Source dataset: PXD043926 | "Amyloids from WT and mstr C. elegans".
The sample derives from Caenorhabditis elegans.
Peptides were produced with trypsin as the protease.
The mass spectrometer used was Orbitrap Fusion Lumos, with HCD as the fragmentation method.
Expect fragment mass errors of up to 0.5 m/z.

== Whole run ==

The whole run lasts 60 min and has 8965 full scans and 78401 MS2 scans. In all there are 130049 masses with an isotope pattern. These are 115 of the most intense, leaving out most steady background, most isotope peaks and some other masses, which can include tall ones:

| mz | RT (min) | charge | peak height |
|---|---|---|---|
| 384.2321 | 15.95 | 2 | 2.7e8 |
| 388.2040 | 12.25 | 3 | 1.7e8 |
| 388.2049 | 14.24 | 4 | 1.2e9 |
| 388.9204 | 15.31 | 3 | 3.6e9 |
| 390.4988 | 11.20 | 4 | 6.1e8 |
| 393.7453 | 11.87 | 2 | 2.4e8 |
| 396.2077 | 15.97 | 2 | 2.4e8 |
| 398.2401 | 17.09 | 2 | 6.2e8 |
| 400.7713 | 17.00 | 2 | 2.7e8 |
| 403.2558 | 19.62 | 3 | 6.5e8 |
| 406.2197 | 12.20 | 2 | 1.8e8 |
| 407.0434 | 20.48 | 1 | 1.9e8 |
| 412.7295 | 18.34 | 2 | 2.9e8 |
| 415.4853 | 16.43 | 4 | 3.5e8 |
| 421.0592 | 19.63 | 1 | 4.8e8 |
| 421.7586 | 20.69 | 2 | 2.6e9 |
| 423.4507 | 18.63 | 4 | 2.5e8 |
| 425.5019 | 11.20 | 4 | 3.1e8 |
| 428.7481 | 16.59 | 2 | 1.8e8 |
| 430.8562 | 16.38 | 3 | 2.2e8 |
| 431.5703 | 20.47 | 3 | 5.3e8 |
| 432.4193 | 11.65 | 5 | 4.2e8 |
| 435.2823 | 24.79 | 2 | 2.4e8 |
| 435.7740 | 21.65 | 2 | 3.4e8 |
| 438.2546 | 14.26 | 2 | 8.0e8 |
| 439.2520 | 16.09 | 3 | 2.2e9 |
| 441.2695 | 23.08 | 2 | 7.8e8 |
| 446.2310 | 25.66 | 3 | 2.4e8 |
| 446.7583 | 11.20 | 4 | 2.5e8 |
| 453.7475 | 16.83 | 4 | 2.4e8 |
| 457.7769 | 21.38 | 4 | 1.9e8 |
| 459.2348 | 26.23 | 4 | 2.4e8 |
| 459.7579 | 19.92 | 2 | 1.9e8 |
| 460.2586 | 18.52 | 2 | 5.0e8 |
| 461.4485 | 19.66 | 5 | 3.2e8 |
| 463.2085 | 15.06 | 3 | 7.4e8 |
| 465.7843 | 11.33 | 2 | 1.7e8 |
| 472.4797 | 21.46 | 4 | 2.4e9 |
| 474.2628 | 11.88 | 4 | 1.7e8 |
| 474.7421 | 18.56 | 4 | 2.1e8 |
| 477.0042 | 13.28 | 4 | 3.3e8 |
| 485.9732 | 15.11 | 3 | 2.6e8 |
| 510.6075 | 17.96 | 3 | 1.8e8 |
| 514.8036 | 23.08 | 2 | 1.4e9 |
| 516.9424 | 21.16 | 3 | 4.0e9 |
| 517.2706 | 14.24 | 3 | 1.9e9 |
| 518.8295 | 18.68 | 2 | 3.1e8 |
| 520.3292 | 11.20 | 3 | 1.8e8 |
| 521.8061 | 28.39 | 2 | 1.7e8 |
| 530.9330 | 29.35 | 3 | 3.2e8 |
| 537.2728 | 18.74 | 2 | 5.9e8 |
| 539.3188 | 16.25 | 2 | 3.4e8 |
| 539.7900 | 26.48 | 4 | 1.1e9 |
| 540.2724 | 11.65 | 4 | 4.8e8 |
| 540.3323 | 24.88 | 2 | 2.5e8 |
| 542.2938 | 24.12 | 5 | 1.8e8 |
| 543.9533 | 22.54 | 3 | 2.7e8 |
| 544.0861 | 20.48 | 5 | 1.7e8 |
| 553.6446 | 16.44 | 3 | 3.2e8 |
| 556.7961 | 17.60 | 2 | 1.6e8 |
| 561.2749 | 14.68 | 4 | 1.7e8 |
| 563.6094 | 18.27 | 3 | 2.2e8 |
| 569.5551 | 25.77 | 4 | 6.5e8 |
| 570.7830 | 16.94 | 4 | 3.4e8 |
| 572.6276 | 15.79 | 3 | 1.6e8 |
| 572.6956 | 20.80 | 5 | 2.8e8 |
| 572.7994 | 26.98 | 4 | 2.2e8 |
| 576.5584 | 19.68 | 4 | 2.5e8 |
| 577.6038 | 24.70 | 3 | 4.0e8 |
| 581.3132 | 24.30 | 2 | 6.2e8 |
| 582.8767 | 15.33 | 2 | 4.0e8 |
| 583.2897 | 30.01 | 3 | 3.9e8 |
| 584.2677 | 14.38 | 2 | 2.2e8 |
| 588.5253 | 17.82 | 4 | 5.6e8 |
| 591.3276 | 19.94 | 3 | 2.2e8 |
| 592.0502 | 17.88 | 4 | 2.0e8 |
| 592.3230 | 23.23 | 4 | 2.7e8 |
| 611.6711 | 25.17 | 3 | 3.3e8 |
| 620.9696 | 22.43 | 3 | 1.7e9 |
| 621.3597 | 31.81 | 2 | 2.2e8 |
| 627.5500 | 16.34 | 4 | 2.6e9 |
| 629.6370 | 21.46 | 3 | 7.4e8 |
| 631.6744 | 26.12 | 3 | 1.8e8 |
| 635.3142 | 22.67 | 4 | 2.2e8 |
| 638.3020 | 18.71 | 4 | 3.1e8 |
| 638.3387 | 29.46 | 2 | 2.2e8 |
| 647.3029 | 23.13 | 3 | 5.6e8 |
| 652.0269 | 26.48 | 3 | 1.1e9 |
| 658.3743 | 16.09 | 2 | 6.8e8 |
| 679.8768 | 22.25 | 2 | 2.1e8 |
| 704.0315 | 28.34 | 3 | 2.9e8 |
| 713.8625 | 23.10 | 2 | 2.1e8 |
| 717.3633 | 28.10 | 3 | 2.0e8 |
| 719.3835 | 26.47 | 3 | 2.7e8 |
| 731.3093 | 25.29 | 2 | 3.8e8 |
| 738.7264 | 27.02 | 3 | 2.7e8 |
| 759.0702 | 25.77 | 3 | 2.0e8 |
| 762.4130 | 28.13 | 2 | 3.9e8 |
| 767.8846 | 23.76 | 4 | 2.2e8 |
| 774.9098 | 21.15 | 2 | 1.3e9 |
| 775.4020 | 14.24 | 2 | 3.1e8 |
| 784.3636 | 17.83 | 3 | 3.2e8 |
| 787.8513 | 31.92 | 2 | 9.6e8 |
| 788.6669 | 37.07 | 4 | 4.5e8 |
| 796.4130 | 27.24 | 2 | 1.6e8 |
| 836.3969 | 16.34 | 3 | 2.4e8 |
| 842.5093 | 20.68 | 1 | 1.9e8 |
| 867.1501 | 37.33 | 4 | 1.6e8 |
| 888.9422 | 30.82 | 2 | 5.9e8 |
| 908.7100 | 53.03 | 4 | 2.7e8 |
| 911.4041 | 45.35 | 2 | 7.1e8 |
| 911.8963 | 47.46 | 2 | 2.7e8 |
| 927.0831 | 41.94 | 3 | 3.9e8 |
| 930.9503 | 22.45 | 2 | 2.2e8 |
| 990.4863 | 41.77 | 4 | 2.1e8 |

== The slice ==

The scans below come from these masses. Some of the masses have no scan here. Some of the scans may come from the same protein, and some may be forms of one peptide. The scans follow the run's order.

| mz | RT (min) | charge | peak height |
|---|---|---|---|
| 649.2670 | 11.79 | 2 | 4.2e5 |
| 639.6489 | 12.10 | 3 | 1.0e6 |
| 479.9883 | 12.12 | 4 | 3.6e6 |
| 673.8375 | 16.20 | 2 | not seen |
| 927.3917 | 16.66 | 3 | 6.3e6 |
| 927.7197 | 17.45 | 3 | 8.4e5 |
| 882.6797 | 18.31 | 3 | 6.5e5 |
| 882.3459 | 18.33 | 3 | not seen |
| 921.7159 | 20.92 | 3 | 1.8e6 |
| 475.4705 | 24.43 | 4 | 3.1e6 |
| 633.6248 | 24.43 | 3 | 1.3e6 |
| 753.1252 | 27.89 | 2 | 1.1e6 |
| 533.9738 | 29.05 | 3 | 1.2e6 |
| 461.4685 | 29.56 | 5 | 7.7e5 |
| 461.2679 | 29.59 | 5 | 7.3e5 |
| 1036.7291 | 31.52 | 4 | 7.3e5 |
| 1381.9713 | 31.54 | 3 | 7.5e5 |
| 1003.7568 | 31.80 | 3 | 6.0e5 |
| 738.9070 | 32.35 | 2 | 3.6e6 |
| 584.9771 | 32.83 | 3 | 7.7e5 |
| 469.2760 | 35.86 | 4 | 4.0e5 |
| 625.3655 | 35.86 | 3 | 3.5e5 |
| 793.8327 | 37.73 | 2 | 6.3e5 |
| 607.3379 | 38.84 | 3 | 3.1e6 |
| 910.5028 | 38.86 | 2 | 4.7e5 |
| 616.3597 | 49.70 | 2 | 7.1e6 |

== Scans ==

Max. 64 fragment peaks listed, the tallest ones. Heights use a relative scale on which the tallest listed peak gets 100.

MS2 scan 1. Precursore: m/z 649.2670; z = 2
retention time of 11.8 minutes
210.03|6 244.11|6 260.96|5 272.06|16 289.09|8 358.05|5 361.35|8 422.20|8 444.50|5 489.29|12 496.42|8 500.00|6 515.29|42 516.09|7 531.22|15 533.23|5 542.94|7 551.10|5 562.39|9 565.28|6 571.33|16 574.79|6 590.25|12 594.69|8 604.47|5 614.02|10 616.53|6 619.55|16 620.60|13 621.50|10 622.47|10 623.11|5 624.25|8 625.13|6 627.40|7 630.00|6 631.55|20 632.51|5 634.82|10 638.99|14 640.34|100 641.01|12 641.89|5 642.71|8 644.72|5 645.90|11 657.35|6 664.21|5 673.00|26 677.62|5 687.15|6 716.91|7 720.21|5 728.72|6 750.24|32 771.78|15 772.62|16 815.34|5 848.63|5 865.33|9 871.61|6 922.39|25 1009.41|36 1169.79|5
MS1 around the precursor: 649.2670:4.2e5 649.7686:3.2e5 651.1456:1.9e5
Best candidate: QC[+57.0215]SGDC[+57.0215]TGASVR
P(correct): 0.99
Other possibilities: nothing close
Source protein: Papilin (mig-6, O76840)
Assigned peaks: {"b2-NH3+": 272.06, "b2+": 289.09, "b3-H2O+": 358.05, "y5+": 489.29, "b5-NH3+": 531.22, "y6+": 590.25, "p-H2O++": 640.34, "y7+": 750.24, "y8+": 865.33, "y9+": 922.39, "y10+": 1009.41}

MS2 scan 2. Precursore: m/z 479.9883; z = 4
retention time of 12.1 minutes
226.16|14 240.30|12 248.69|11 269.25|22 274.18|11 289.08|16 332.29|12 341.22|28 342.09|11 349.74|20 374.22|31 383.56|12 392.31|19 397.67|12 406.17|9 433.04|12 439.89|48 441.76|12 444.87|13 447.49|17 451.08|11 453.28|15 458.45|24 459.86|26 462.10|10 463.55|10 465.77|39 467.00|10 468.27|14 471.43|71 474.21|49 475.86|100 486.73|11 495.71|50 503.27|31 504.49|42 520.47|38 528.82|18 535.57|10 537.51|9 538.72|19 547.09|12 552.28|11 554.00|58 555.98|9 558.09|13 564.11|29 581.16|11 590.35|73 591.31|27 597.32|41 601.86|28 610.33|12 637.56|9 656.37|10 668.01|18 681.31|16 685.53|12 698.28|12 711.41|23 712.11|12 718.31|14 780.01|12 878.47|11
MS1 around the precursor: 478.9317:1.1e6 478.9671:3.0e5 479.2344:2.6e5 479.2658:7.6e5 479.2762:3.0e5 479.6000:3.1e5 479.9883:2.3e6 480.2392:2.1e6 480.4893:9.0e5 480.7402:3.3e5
Best candidate: KVMHSDIVEC[+57.0215]KSEAQR
P(correct): 0.99
Other possibilities: nothing close
Source protein: Nematode cuticle collagen N-terminal domain-containing protein (col-124, Q9NAR3)
Assigned peaks: {"b4++": 248.69, "b6++": 349.74, "y3+": 374.22, "b7++": 406.17, "p-H2O++++": 475.86, "y4+": 503.27, "y8++": 504.49, "b9++ or y13+++": 520.47, "y9++": 554.00, "y5+": 590.35, "y5+ 13C": 591.31, "y15+++": 597.32, "y10++": 610.33, "y11++": 668.01, "b6-NH3+": 681.31, "b6+": 698.28, "y12++": 711.41, "y6+": 718.31, "y13++": 780.01, "y7+": 878.47}

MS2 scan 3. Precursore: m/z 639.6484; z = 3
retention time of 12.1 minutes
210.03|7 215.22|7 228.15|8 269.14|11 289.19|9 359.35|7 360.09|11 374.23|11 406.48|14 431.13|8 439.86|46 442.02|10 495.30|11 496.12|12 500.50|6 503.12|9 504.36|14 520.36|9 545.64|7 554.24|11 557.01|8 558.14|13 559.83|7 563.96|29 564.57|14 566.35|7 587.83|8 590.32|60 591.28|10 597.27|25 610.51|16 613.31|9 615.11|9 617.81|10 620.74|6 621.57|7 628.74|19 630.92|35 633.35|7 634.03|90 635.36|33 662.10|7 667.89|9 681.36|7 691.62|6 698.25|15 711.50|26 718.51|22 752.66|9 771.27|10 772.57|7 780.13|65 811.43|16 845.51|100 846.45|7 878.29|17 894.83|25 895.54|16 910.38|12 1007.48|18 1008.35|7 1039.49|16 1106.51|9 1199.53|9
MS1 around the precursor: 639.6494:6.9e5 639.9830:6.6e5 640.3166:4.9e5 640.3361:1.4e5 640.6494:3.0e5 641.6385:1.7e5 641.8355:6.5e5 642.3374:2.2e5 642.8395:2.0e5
Same neutral mass as scan 2, at another charge and at about the same time. Shared peaks include that scan's y7+, y8++, y9++, y10++, y11++, y12++, y13++ and y15+++.
Best candidate: KVMHSDIVEC[+57.0215]KSEAQR
P(correct): 0.99
Other possibilities: nothing close
Source protein: Nematode cuticle collagen N-terminal domain-containing protein (col-124, Q9NAR3)
Assigned peaks: {"b2-H2O+": 210.03, "b2+": 228.15, "b3+": 359.35, "y3+": 374.23, "b7++": 406.48, "y7++": 439.86, "y8-H2O++": 495.30, "b4+": 496.12, "y4+": 503.12, "y8++": 504.36, "b9++ or y13+++": 520.36, "y9++": 554.24, "b5-NH3+": 566.35, "y5+": 590.32, "y5+ 13C": 591.28, "y15+++": 597.27, "y10++": 610.51, "p-H2O+++": 634.03, "y11++": 667.89, "b6-NH3+": 681.36, "b6+": 698.25, "y12++": 711.50, "y6+": 718.51, "b13++": 772.57, "y13++": 780.13, "b7+": 811.43, "y14++": 845.51, "y7+": 878.29, "y15++": 894.83, "b8+": 910.38, "y8+": 1007.48, "y8+ 13C": 1008.35, "b9+": 1039.49, "y9+": 1106.51, "b10+": 1199.53}

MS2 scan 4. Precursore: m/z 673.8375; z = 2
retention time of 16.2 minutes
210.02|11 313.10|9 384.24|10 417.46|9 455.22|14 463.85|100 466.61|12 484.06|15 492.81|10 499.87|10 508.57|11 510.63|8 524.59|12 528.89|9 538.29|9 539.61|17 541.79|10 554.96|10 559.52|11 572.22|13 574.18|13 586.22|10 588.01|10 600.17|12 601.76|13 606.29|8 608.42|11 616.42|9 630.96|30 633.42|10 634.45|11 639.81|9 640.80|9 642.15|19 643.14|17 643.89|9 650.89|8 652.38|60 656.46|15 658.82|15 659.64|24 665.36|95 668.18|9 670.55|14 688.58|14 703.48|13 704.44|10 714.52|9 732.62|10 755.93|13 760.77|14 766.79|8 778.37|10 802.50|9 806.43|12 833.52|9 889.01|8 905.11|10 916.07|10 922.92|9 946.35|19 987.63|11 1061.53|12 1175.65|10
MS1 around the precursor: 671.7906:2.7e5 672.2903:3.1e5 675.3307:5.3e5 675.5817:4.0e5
Best candidate: no reliable match

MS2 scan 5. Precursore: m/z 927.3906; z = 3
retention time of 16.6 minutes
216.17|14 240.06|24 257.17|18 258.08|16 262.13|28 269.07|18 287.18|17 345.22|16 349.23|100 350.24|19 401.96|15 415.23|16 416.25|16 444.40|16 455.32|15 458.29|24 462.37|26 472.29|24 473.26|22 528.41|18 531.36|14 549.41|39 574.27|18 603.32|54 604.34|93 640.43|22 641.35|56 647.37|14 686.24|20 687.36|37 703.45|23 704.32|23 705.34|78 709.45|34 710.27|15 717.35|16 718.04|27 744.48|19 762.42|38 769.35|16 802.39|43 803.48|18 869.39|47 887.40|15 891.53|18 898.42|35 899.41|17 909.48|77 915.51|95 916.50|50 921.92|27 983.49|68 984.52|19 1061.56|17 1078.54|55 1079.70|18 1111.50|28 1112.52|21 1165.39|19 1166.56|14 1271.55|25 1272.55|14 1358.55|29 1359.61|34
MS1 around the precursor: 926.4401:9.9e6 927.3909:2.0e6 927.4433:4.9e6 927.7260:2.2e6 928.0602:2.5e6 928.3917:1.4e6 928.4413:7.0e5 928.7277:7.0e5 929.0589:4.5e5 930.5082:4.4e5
Best candidate: QAC[+57.0215]RNTAIYSQESC[+57.0215]QNC[+57.0215]C[+57.0215]SISSR
P(correct): 0.99
Other possibilities: nothing close
Source protein: Secreted protein (perm-2, O44145)
Assigned peaks: {"y2+": 262.13, "y3+": 349.23, "y3+ 13C": 350.24, "b7++": 401.96, "y4-H2O+": 444.40, "b8++": 458.29, "y4+": 462.37, "y5-H2O+": 531.36, "y5+": 549.41, "b11++": 647.37, "y6+": 709.45, "y6+ 13C": 710.27, "y12++": 744.48, "b7+": 802.39, "b7+ 13C": 803.48, "y7+": 869.39, "b8-NH3+": 898.42, "b8+": 915.51, "b8+ 13C": 916.50, "y8+": 983.49, "y8+ 13C": 984.52, "b9-NH3+": 1061.56, "b9+": 1078.54, "b9+ 13C": 1079.70, "y9+": 1111.50, "y9+ 13C": 1112.52, "y10+": 1271.55, "y10+ 13C": 1272.55, "y11+": 1358.55}

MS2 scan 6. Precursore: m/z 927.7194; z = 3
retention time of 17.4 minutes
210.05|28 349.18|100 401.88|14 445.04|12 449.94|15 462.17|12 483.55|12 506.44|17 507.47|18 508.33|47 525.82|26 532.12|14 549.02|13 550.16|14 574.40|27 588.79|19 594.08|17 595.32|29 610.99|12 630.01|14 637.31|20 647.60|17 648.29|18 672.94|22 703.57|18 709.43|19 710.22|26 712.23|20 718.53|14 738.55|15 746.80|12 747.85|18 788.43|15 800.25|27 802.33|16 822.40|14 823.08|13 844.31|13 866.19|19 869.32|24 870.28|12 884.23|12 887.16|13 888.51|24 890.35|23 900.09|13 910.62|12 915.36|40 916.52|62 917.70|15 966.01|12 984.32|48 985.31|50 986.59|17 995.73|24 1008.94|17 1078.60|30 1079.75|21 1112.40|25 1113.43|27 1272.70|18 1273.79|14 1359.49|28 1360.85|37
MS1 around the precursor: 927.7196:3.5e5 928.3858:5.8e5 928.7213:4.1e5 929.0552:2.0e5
Against scan 5, this peptide measures about 0.99 Da heavier. The peaks in common include scan 5's b7++, b8+, b9+, b11++, y3+, y4+, y6+ and y7+.
Best candidate: QAC[+57.0215]RNTAIYSQESC[+57.0215]QN[+0.9840]C[+57.0215]C[+57.0215]SISSR
P(correct): 0.90
Other possibilities: nothing close
Source protein: Secreted protein (perm-2, O44145)
Assigned peaks: {"y3+": 349.18, "b7++": 401.88, "y4+": 462.17, "b11++": 647.60, "y6+": 709.43, "b7+": 802.33, "y7+": 869.32, "y7+ 13C": 870.28, "b15-H2O++": 890.35, "b8+": 915.36, "y8+": 984.32, "b9+": 1078.60, "b9+ 13C": 1079.75, "y9+": 1112.40, "y11+": 1359.49}

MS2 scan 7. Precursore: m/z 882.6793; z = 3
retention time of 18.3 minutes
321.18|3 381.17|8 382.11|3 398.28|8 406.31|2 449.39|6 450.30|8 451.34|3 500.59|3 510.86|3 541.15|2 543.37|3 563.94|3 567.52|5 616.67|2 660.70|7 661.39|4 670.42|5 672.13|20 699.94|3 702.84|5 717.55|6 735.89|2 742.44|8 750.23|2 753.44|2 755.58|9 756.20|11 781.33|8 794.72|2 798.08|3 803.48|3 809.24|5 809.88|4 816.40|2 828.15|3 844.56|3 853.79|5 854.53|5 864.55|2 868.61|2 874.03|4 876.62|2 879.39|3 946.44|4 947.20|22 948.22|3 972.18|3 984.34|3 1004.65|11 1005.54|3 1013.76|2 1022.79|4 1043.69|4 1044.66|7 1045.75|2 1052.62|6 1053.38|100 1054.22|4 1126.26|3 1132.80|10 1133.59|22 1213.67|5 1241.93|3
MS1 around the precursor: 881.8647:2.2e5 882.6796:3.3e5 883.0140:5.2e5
Best candidate: YGC[+57.0215]C[+57.0215]PDGETTALGPRNDGC[+57.0215]DNC[+57.0215]R selected as M+1
P(correct): 0.60
Other possibilities: YGC[+57.0215]C[+57.0215]PDGETTALGPRN[+0.9840]DGC[+57.0215]DNC[+57.0215]R - 0.35
Source protein: Papilin (mig-6, O76840)
Assigned peaks, taking the likeliest candidate: {"b3+": 381.17, "b3+ 13C": 382.11, "b4+": 541.15, "y12++": 717.55, "y6+": 781.33, "y17++": 947.20, "y18++": 1004.65, "y19++": 1053.38, "y20++": 1132.80}

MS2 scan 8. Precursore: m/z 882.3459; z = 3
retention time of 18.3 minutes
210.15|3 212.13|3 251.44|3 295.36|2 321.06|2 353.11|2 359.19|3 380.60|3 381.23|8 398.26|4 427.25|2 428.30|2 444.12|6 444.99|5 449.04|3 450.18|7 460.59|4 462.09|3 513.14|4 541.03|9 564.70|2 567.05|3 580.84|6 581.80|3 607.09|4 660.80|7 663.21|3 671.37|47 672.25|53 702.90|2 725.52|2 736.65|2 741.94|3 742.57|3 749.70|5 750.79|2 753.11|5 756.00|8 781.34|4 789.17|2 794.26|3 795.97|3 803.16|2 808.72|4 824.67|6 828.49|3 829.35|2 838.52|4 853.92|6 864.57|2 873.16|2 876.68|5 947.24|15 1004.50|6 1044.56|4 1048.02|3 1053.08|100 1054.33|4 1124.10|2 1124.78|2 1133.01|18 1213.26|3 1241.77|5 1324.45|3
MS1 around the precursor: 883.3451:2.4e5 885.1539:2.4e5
Best candidate: YGC[+57.0215]C[+57.0215]PDGETTALGPRNDGC[+57.0215]DNC[+57.0215]R
P(correct): 0.99
Other possibilities: nothing close
Source protein: Papilin (mig-6, O76840)
Assigned peaks: {"a3+": 353.11, "b3+": 381.23, "b4+": 541.03, "y11++": 660.80, "y6+": 781.34, "y15++": 853.92, "y17++": 947.24, "y18++": 1004.50, "y19++": 1053.08, "y20++": 1133.01}

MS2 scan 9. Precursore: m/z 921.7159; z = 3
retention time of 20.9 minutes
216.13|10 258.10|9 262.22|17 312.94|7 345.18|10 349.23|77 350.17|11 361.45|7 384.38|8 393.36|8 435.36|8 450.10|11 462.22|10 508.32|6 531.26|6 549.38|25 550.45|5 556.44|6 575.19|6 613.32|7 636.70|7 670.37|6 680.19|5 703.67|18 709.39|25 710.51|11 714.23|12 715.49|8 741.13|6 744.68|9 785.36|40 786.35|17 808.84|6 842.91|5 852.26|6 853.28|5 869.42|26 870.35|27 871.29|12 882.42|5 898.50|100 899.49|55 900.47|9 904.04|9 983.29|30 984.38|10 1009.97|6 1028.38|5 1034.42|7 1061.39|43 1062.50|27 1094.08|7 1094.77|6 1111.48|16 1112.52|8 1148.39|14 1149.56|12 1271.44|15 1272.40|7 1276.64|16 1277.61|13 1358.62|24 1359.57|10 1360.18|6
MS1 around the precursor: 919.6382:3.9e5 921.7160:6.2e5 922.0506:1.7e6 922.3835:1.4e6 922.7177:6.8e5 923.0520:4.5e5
Compared with scan 5, the neutral mass is about 17.02 Da lighter. Shared peaks include that scan's y5+, y6+, y7+, y8+, y9+, y10+, y11+ and y12++. Shifted by that mass, divided by the ion's charge: that scan's b7+ to 785.36, b7++ to 393.36, b8+ to 898.50, b8++ to 450.10, b9+ to 1061.39.
Best candidate: [-17.0265]-QAC[+57.0215]RNTAIYSQESC[+57.0215]QNC[+57.0215]C[+57.0215]SISSR
P(correct): 0.99
Other possibilities: nothing close
Source protein: Secreted protein (perm-2, O44145)
Assigned peaks: {"y2+": 262.22, "y3+": 349.23, "y3+ 13C": 350.17, "b7++": 393.36, "y7++": 435.36, "b8++": 450.10, "y4+": 462.22, "y5+": 549.38, "y5+ 13C": 550.45, "y9++": 556.44, "b5+": 613.32, "b12++": 703.67, "y6+": 709.39, "y6+ 13C": 710.51, "b6+": 714.23, "y12++": 744.68, "b7+": 785.36, "b7+ 13C": 786.35, "y14-H2O++": 842.91, "y7+": 869.42, "b8+": 898.50, "b8+ 13C": 899.49, "y8+": 983.29, "y8+ 13C": 984.38, "b9+": 1061.39, "b9+ 13C": 1062.50, "y9+": 1111.48, "y9+ 13C": 1112.52, "y10+": 1271.44, "y10+ 13C": 1272.40, "b11+": 1276.64, "b11+ 13C": 1277.61, "y11+": 1358.62, "y11+ 13C": 1359.57}

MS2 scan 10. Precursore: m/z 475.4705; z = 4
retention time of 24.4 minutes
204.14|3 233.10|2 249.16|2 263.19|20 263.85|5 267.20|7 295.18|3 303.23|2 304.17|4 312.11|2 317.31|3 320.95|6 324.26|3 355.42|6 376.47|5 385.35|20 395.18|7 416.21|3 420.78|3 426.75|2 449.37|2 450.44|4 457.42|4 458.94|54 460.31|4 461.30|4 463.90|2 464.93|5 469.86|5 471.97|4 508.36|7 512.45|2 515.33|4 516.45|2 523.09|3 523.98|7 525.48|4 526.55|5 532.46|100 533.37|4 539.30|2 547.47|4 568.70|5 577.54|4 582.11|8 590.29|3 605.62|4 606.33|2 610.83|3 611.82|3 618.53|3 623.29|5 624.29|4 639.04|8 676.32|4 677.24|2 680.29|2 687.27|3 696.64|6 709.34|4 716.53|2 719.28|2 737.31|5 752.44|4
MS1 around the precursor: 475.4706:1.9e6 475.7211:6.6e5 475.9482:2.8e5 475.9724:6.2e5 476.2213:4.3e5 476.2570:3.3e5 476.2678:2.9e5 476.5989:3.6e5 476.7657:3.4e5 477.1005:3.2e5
Best candidate: YC[+57.0215]ALDGGVFFEDGHRR
P(correct): 0.99
Other possibilities: nothing close
Source protein: Nematode cuticle collagen N-terminal domain-containing protein (col-124, Q9NAR3)
Assigned peaks: {"y4++": 263.19, "y6++": 385.35, "b3+": 395.18, "y7++": 458.94, "y8++": 532.46, "y9++": 582.11, "b6+": 680.29, "b7+": 737.31}

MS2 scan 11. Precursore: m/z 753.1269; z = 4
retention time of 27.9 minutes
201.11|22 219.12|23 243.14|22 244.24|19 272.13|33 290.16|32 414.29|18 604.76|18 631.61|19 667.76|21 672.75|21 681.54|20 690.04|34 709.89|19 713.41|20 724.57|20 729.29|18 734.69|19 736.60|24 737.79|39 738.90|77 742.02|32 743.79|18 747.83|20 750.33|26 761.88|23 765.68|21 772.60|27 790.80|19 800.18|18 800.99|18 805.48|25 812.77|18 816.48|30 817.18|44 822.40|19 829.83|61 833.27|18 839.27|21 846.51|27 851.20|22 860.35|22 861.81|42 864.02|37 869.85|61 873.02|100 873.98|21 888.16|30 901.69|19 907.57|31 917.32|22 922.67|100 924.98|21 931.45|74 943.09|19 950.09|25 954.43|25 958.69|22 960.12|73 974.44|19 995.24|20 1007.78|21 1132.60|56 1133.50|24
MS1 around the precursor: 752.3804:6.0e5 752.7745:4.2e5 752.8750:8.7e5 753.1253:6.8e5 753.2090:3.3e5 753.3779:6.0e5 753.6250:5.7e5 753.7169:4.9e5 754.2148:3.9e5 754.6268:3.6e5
Best candidate: MSAIGSGSYHSSKGWQVISDTGTSLIGGPK selected as M+1
P(correct): 0.90
Other possibilities: nothing close
Source protein: Peptidase A1 domain-containing protein (asp-2, Q86NE0)
Assigned peaks: {"b2-H2O+": 201.11, "b2+": 219.12, "b3-H2O+": 272.13, "b3+": 290.16, "y8+": 772.60, "y16++ or y9+": 829.83, "b16++": 833.27, "y26+++": 869.85, "y27+++": 907.57, "y18++ or b28+++": 922.67, "y29+++": 960.12, "y12+": 1132.60, "y12+ 13C": 1133.50}

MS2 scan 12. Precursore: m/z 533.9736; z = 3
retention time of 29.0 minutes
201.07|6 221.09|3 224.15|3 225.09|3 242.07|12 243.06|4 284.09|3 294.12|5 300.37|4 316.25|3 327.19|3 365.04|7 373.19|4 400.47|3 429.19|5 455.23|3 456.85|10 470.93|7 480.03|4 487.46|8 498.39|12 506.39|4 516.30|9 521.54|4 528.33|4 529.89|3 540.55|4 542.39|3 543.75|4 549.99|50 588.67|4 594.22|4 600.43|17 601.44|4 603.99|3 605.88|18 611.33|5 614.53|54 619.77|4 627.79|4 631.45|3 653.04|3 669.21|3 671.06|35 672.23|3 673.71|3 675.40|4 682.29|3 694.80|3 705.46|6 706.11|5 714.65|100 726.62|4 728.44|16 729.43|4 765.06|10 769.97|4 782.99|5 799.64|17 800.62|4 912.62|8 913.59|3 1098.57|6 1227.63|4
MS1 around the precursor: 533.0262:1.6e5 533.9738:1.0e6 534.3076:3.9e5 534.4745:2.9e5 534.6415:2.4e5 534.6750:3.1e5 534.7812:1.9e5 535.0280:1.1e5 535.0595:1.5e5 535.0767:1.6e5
Best candidate: ATSLEGELAKLNVVR
P(correct): 0.99
Other possibilities: nothing close
Source protein: Nematode cuticle collagen N-terminal domain-containing protein (col-181, Q23150)
Assigned peaks: {"b3-H2O+": 242.07, "y7++": 400.47, "y8++": 456.85, "y4+": 487.46, "y9++": 521.54, "y10++": 549.99, "y5+": 600.43, "y5+ 13C": 601.44, "y11++ or b12++": 614.53, "y12++": 671.06, "y13++": 714.65, "y6+": 728.44, "y6+ 13C": 729.43, "y14++": 765.06, "y7+": 799.64, "y7+ 13C": 800.62, "y8+": 912.62, "y8+ 13C": 913.59, "y10+": 1098.57}

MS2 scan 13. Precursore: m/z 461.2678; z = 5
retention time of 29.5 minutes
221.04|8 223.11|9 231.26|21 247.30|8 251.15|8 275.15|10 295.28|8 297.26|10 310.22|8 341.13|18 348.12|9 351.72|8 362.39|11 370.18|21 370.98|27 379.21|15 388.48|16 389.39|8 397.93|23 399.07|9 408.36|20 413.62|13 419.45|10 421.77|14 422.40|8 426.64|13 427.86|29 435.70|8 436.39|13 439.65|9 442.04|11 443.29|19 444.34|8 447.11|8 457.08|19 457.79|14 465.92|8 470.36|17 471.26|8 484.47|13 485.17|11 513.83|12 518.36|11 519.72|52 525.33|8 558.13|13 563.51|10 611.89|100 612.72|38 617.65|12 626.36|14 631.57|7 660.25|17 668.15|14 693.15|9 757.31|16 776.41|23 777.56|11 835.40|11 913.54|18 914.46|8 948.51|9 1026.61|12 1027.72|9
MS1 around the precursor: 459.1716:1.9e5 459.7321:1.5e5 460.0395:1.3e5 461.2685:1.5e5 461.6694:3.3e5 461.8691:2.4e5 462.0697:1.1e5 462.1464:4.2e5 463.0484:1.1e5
Best candidate: IGGPEERMPIPVIHAFGILKK
P(correct): 0.99
Other possibilities: nothing close
Source protein: Probable fumarate hydratase, mitochondrial (fum-1, O17214)
Assigned peaks: {"y4++": 251.15, "y2+": 275.15, "b7++ or y3-H2O+": 370.18, "b8++": 435.70, "y9++": 513.83, "y10++": 563.51, "y11++": 611.89, "y7+": 776.41, "y7+ 13C": 777.56, "y8+": 913.54, "y8+ 13C": 914.46, "y9+": 1026.61, "y9+ 13C": 1027.72}

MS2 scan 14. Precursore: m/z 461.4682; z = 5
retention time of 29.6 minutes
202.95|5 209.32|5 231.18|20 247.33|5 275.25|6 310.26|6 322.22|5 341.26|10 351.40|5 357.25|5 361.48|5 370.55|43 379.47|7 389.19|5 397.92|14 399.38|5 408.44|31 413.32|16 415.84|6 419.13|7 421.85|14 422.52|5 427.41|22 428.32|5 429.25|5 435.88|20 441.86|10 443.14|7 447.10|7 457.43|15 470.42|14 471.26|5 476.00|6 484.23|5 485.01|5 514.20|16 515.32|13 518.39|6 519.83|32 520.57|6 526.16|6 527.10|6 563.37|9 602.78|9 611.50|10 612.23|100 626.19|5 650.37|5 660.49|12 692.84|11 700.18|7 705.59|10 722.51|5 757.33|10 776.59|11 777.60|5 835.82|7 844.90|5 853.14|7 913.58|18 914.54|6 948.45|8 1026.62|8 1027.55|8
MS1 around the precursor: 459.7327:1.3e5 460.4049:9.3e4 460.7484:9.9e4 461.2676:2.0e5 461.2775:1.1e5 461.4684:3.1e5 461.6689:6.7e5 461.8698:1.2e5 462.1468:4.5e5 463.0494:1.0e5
Best candidate: IGGPEERMPIPVIHAFGILKK selected as M+1
P(correct): 0.99
Other possibilities: nothing close
Source protein: Probable fumarate hydratase, mitochondrial (fum-1, O17214)
Assigned peaks: {"y2+": 275.25, "b7++": 370.55, "y11+++": 408.44, "b8++": 435.88, "y8++": 457.43, "y9++": 514.20, "y10++": 563.37, "y11++": 612.23, "y18+++": 692.84, "y6+": 705.59, "b7-NH3+": 722.51, "y7+": 776.59, "y7+ 13C": 777.60, "y8+": 913.58, "y8+ 13C": 914.54, "y9+": 1026.62}

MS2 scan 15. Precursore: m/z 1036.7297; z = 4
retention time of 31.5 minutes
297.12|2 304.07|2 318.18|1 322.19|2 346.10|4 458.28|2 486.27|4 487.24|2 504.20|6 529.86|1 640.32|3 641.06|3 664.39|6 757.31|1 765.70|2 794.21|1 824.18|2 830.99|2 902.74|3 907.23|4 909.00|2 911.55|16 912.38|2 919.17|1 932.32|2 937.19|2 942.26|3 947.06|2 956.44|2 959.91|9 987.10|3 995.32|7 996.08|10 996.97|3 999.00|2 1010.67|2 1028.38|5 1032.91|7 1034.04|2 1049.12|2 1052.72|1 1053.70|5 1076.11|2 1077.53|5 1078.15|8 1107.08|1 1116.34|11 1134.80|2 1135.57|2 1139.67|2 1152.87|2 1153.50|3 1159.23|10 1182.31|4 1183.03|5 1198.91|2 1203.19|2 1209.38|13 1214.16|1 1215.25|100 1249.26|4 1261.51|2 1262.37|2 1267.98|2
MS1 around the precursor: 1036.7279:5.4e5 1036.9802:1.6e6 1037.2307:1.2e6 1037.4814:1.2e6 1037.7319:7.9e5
Best candidate: [-17.0265]-QAYGTPAQDSNYNNNQQYDAPAYGPSFIQRPRPFER
P(correct): 0.90
Other possibilities: nothing close
Source protein: Secreted protein (perm-2, O44145)
Assigned peaks: {"y2+": 304.07, "b3+": 346.10, "b5-H2O+": 486.27, "b5-H2O+ 13C": 487.24, "b5+": 504.20, "y16++": 959.91, "b11+": 1116.34, "b21-H2O++": 1153.50, "b12-H2O+": 1261.51, "b12-H2O+ 13C": 1262.37}

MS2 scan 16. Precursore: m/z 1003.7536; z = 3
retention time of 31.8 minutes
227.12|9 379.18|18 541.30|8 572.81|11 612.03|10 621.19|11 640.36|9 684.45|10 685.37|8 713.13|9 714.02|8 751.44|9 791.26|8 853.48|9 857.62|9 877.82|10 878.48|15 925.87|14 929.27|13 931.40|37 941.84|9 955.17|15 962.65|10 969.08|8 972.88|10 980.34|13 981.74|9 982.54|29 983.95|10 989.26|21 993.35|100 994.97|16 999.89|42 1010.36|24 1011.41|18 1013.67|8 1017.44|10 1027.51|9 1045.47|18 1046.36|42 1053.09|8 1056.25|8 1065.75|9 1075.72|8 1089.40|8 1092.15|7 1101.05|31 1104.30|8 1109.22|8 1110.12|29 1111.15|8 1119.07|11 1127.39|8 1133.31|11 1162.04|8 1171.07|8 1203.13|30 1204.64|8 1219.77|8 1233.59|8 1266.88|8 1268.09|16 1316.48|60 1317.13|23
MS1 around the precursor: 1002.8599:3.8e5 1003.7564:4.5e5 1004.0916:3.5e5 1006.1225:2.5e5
Best candidate: FAC[+57.0215]PEWQAGPWSAC[+57.0215]SEKC[+57.0215]GDAFQ[+0.9840]YR
P(correct): 0.80
Other possibilities: nothing close
Source protein: Papilin (mig-6, O76840), if the peptide is right
Assigned peaks: {"b3+": 379.18, "b6+": 791.26, "y7+": 857.62, "y22+++": 877.82, "y23+++": 931.40, "y16++": 981.74, "y17++": 1010.36, "y8+": 1017.44, "y18++": 1046.36, "y19-H2O++": 1101.05, "y19++": 1110.12, "b10-NH3+ or y9-H2O+": 1127.39, "y20++": 1203.13, "y22++": 1316.48}

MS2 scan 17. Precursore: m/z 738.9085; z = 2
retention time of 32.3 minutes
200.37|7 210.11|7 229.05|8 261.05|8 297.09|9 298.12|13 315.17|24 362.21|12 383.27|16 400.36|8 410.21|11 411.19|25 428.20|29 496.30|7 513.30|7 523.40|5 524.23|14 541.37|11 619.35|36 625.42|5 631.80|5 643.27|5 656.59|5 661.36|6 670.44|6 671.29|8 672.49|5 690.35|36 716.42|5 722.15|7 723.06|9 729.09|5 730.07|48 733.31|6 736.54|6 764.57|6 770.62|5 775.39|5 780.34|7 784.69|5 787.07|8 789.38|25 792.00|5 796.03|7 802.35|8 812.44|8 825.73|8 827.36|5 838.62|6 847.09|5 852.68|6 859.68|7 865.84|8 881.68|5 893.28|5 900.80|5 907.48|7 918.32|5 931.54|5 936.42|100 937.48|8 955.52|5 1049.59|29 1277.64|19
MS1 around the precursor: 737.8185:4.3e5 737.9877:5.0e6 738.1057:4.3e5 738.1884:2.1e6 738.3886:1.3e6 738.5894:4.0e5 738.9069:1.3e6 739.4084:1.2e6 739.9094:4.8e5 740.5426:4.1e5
Best candidate: QADLIFVAGTVTNK
P(correct): 0.99
Other possibilities: nothing close
Source protein: Probable NADH dehydrogenase [ubiquinone] iron-sulfur protein 7, mitochondrial (nduf-7, Q94360)
Assigned peaks: {"y2+": 261.05, "b3-H2O+": 297.09, "b3-NH3+": 298.12, "b3+": 315.17, "y3+": 362.21, "a4+": 400.36, "b4-H2O+": 410.21, "b4-NH3+": 411.19, "b4+": 428.20, "a5+": 513.30, "b5-H2O+": 523.40, "b5-NH3+": 524.23, "b5+": 541.37, "y6+": 619.35, "b6-H2O+": 670.44, "b6-NH3+": 671.29, "y7+": 690.35, "p-H2O++": 730.07, "y8+": 789.38, "y9+": 936.42, "y9+ 13C": 937.48, "y10+": 1049.59, "y12+": 1277.64}

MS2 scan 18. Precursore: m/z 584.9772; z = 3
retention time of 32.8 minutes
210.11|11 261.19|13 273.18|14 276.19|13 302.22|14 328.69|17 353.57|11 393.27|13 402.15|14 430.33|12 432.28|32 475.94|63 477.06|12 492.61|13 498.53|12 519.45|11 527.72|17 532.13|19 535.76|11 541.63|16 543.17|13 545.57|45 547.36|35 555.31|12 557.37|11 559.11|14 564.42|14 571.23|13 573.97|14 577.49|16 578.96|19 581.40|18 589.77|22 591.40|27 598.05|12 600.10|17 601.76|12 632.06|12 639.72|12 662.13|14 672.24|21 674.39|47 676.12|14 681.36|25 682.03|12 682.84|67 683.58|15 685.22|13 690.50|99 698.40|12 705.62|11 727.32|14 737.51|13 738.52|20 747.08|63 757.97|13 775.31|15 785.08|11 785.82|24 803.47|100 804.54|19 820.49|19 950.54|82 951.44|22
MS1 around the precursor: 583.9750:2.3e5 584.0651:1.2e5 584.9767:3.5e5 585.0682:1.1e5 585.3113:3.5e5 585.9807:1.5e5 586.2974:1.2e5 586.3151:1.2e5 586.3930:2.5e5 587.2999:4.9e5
Best candidate: [+42.0106]-AFKSDVIFEEIKER
P(correct): 0.99
Other possibilities: nothing close
Source protein: Non-specific lipid-transfer protein-like 1 (nlt-1, Q23655)
Assigned peaks: {"b2+": 261.19, "y3+": 432.28, "y7++ or b8++": 475.94, "y4+": 545.57, "y13+++": 547.36, "b5+": 591.40, "y5+": 674.39, "y11++": 682.84, "b6+": 690.50, "y12++": 747.08, "y6+ or b7+": 803.47, "y13++": 820.49, "y7+ or b8+": 950.54}

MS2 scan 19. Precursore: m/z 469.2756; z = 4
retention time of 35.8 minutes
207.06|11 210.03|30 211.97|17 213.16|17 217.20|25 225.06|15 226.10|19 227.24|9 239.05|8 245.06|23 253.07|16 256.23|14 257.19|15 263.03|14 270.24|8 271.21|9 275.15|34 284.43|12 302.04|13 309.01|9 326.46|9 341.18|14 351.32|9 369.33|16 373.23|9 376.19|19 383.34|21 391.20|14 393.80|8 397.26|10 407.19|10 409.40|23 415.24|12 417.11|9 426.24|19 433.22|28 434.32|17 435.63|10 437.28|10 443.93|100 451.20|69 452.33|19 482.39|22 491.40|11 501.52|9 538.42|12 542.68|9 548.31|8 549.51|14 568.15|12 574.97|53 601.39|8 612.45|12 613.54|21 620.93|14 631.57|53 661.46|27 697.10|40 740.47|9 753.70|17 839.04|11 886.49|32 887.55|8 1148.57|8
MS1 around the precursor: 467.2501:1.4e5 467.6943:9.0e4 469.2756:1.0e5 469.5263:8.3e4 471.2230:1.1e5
Best candidate: VVGILMIFDPKLSADKK
P(correct): 0.99
Other possibilities: nothing close
Source protein: Secreted protein (perm-2, O44145)
Assigned peaks: {"b3+": 256.23, "y2-H2O+": 257.19, "y2+": 275.15, "b4-H2O+": 351.32, "b4+": 369.33, "y3-NH3+": 373.23, "b8++": 437.28, "y8++": 443.93, "b5+": 482.39, "y9++": 501.52, "y5+": 548.31, "y10++": 574.97, "b6+": 613.54, "y11++": 631.57, "y6+": 661.46, "y12++": 697.10, "y13++": 753.70, "y8+": 886.49, "y8+ 13C": 887.55, "y10+": 1148.57}

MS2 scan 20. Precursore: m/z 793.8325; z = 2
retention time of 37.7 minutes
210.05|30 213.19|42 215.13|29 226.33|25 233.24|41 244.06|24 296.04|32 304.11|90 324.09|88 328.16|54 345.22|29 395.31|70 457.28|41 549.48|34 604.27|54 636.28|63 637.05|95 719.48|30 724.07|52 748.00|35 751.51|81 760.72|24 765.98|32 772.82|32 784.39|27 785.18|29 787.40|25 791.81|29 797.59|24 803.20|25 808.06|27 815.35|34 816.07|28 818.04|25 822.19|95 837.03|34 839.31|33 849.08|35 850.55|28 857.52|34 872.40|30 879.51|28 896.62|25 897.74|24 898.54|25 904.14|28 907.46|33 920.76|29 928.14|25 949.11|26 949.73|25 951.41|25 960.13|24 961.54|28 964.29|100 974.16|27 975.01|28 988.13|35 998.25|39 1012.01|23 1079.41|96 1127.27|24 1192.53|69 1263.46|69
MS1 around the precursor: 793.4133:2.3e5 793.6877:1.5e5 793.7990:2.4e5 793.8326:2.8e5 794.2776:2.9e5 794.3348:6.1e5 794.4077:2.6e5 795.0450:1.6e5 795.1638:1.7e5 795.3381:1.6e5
Best candidate: YC[+57.0215]ALDGGVFFEDGH
P(correct): 0.99
Other possibilities: nothing close
Source protein: Nematode cuticle collagen N-terminal domain-containing protein (col-124, Q9NAR3)
Assigned peaks: {"y2+": 213.19, "a2+": 296.04, "b2+": 324.09, "y3+": 328.16, "b3+": 395.31, "y4+": 457.28, "y5+": 604.27, "y6+": 751.51, "p-H2O++": 785.18, "y7+": 850.55, "y8+": 907.46, "y9+": 964.29, "y10+": 1079.41, "y11+": 1192.53, "y12+": 1263.46}

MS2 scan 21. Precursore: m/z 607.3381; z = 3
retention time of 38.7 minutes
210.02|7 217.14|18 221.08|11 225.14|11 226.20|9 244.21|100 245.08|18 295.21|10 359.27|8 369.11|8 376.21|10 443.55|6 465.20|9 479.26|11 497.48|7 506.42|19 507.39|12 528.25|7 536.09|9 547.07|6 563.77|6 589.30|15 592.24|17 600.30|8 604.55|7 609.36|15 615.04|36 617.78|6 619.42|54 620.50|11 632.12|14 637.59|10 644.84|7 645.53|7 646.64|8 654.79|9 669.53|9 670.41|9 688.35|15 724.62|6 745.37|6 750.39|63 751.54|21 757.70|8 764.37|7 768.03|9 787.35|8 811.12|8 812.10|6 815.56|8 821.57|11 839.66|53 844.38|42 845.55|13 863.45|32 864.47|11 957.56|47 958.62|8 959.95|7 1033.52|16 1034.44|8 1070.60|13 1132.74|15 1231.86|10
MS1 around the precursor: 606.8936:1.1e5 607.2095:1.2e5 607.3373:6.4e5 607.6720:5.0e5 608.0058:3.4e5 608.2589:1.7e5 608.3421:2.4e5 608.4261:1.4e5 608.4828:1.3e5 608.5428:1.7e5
Best candidate: AAGSSSKVVGILMIFDPK
P(correct): 0.99
Other possibilities: nothing close
Source protein: Secreted protein (perm-2, O44145)
Assigned peaks: {"y2+": 244.21, "b7++": 295.21, "y3+": 359.27, "b11++": 479.26, "y4+": 506.42, "b12++": 536.09, "b7+": 589.30, "y5+": 619.42, "y5+ 13C": 620.50, "b8-H2O+": 670.41, "b8+": 688.35, "y6+": 750.39, "y6+ 13C": 751.54, "b9+": 787.35, "y15++": 811.12, "y16++": 839.66, "b10+": 844.38, "b10+ 13C": 845.55, "y7+": 863.45, "y7+ 13C": 864.47, "b11+": 957.56, "y9+": 1033.52, "y9+ 13C": 1034.44, "b12+": 1070.60, "y10+": 1132.74, "y11+": 1231.86}

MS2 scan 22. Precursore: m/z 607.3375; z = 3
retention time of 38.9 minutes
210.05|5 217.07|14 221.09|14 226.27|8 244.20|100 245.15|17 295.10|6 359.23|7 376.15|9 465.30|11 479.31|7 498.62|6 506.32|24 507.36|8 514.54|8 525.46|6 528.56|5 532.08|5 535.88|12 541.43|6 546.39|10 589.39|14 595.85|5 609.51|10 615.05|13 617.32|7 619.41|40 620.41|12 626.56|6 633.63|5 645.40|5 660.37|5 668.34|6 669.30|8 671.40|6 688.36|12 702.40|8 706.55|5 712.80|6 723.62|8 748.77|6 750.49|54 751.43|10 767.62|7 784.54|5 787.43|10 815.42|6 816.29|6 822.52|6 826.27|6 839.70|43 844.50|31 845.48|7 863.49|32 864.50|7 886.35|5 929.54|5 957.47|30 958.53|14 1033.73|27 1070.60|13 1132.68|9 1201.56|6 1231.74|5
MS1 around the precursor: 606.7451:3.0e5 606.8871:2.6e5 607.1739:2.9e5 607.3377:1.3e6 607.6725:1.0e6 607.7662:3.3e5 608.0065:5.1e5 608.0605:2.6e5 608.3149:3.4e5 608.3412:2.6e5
Same precursor as scan 21 and at about the same time. Recurring here: that scan's y4+, y5+, y6+, y7+, y9+, y10+, y11+ and y16++.
Best candidate: AAGSSSKVVGILMIFDPK
P(correct): 0.99
Other possibilities: nothing close
Source protein: Secreted protein (perm-2, O44145)
Assigned peaks: {"y2-H2O+": 226.27, "y2+": 244.20, "y3+": 359.23, "b11++": 479.31, "y4+": 506.32, "y4+ 13C": 507.36, "b12++": 535.88, "b7+": 589.39, "y5+": 619.41, "y5+ 13C": 620.41, "a8+": 660.37, "b8+": 688.36, "y6+": 750.49, "y6+ 13C": 751.43, "y14++": 767.62, "b9+": 787.43, "y16++": 839.70, "b10+": 844.50, "y7+": 863.49, "y7+ 13C": 864.50, "b11+": 957.47, "b11+ 13C": 958.53, "y9+": 1033.73, "b12+": 1070.60, "y10+": 1132.68, "b13+": 1201.56, "y11+": 1231.74}

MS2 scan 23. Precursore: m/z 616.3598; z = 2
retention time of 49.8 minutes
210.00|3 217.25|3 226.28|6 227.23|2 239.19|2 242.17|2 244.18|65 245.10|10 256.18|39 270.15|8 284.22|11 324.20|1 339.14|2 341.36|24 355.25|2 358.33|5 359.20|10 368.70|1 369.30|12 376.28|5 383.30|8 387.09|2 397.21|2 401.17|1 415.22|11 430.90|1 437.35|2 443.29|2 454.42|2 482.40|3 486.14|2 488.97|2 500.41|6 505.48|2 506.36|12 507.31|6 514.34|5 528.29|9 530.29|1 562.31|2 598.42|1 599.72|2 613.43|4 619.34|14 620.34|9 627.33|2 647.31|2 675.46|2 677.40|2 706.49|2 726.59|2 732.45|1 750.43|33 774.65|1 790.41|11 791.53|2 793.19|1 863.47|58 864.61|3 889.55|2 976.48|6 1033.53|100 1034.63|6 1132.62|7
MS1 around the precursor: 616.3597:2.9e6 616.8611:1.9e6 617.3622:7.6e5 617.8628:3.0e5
Relative to scan 22, this peptide measures about 588.29 Da lighter. Shared peaks include scan 22's y2+, y3+, y4+, y5+, y6+, y7+, y9+ and y10+. Shifted by that mass: scan 22's b10+ to 256.18 (b3+ here), b11+ to 369.30 (b4+ here), b12+ to 482.40 (b5+ here), b13+ to 613.43 (b6+ here).
Best candidate: VVGILMIFDPK
P(correct): 0.99
Other possibilities: nothing close
Source protein: Secreted protein (perm-2, O44145)
Assigned peaks: {"y2-H2O+": 226.28, "y2+": 244.18, "b3+": 256.18, "a4+": 341.36, "y3+": 359.20, "b4+": 369.30, "a5+": 454.42, "b5+": 482.40, "y4+": 506.36, "b6+": 613.43, "y5+": 619.34, "y6+": 750.43, "y7+": 863.47, "y7+ 13C": 864.61, "y8+": 976.48, "y9+": 1033.53, "y9+ 13C": 1034.63, "y10+": 1132.62}

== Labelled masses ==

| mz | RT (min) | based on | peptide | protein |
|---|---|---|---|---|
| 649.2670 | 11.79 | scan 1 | QC[+57.0215]SGDC[+57.0215]TGASVR | mig-6 |
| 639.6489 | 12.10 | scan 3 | KVMHSDIVEC[+57.0215]KSEAQR | col-124 |
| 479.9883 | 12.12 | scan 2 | KVMHSDIVEC[+57.0215]KSEAQR | col-124 |
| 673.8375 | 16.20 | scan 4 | unassigned | - |
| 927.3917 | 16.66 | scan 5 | QAC[+57.0215]RNTAIYSQESC[+57.0215]QNC[+57.0215]C[+57.0215]SISSR | perm-2 |
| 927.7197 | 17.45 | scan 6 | QAC[+57.0215]RNTAIYSQESC[+57.0215]QN[+0.9840]C[+57.0215]C[+57.0215]SISSR | perm-2 |
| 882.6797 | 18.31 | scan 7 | YGC[+57.0215]C[+57.0215]PDGETTALGPRNDGC[+57.0215]DNC[+57.0215]R selected as M+1 (uncertain) | mig-6 |
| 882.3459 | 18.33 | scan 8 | YGC[+57.0215]C[+57.0215]PDGETTALGPRNDGC[+57.0215]DNC[+57.0215]R | mig-6 |
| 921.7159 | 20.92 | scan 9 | [-17.0265]-QAC[+57.0215]RNTAIYSQESC[+57.0215]QNC[+57.0215]C[+57.0215]SISSR | perm-2 |
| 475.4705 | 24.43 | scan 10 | YC[+57.0215]ALDGGVFFEDGHRR | col-124 |
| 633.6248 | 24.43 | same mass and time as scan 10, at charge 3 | YC[+57.0215]ALDGGVFFEDGHRR | col-124 |
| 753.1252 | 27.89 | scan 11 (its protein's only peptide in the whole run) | MSAIGSGSYHSSKGWQVISDTGTSLIGGPK selected as M+1 | asp-2 (rests on one peptide) |
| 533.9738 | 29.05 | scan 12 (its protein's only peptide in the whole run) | ATSLEGELAKLNVVR | col-181 (rests on one peptide) |
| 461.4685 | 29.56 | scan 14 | IGGPEERMPIPVIHAFGILKK selected as M+1 | fum-1 |
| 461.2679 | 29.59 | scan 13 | IGGPEERMPIPVIHAFGILKK | fum-1 |
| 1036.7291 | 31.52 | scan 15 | [-17.0265]-QAYGTPAQDSNYNNNQQYDAPAYGPSFIQRPRPFER | perm-2 |
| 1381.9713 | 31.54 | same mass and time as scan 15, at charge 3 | [-17.0265]-QAYGTPAQDSNYNNNQQYDAPAYGPSFIQRPRPFER | perm-2 |
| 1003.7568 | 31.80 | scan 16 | FAC[+57.0215]PEWQAGPWSAC[+57.0215]SEKC[+57.0215]GDAFQ[+0.9840]YR (uncertain) | mig-6, if the peptide is right |
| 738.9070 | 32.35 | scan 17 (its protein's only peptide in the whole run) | QADLIFVAGTVTNK | nduf-7 (rests on one peptide) |
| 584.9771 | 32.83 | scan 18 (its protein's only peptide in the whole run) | [+42.0106]-AFKSDVIFEEIKER | nlt-1 (rests on one peptide) |
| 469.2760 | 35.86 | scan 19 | VVGILMIFDPKLSADKK | perm-2 |
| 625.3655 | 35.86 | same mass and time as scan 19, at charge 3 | VVGILMIFDPKLSADKK | perm-2 |
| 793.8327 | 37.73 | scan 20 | YC[+57.0215]ALDGGVFFEDGH | col-124 |
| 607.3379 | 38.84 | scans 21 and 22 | AAGSSSKVVGILMIFDPK | perm-2 |
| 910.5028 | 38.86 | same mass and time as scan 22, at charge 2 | AAGSSSKVVGILMIFDPK | perm-2 |
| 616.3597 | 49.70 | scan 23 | VVGILMIFDPK | perm-2 |

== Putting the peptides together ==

- Scans 1, 7 and 8: 2 peptides of Papilin (mig-6, O76840). These scans cover residues 102-113 and 1023-1045 of its 2167 residues. Scan 16 may belong here too.
- Scans 2, 3, 10 and 20: 3 peptides of Nematode cuticle collagen N-terminal domain-containing protein (col-124, Q9NAR3). These scans cover residues 44-59 and 276-291 of its 291 residues.
- Scans 5, 6, 9, 15, 19, 21, 22 and 23: 5 peptides of Secreted protein (perm-2, O44145). These scans cover residues 96-178 of its 203 residues.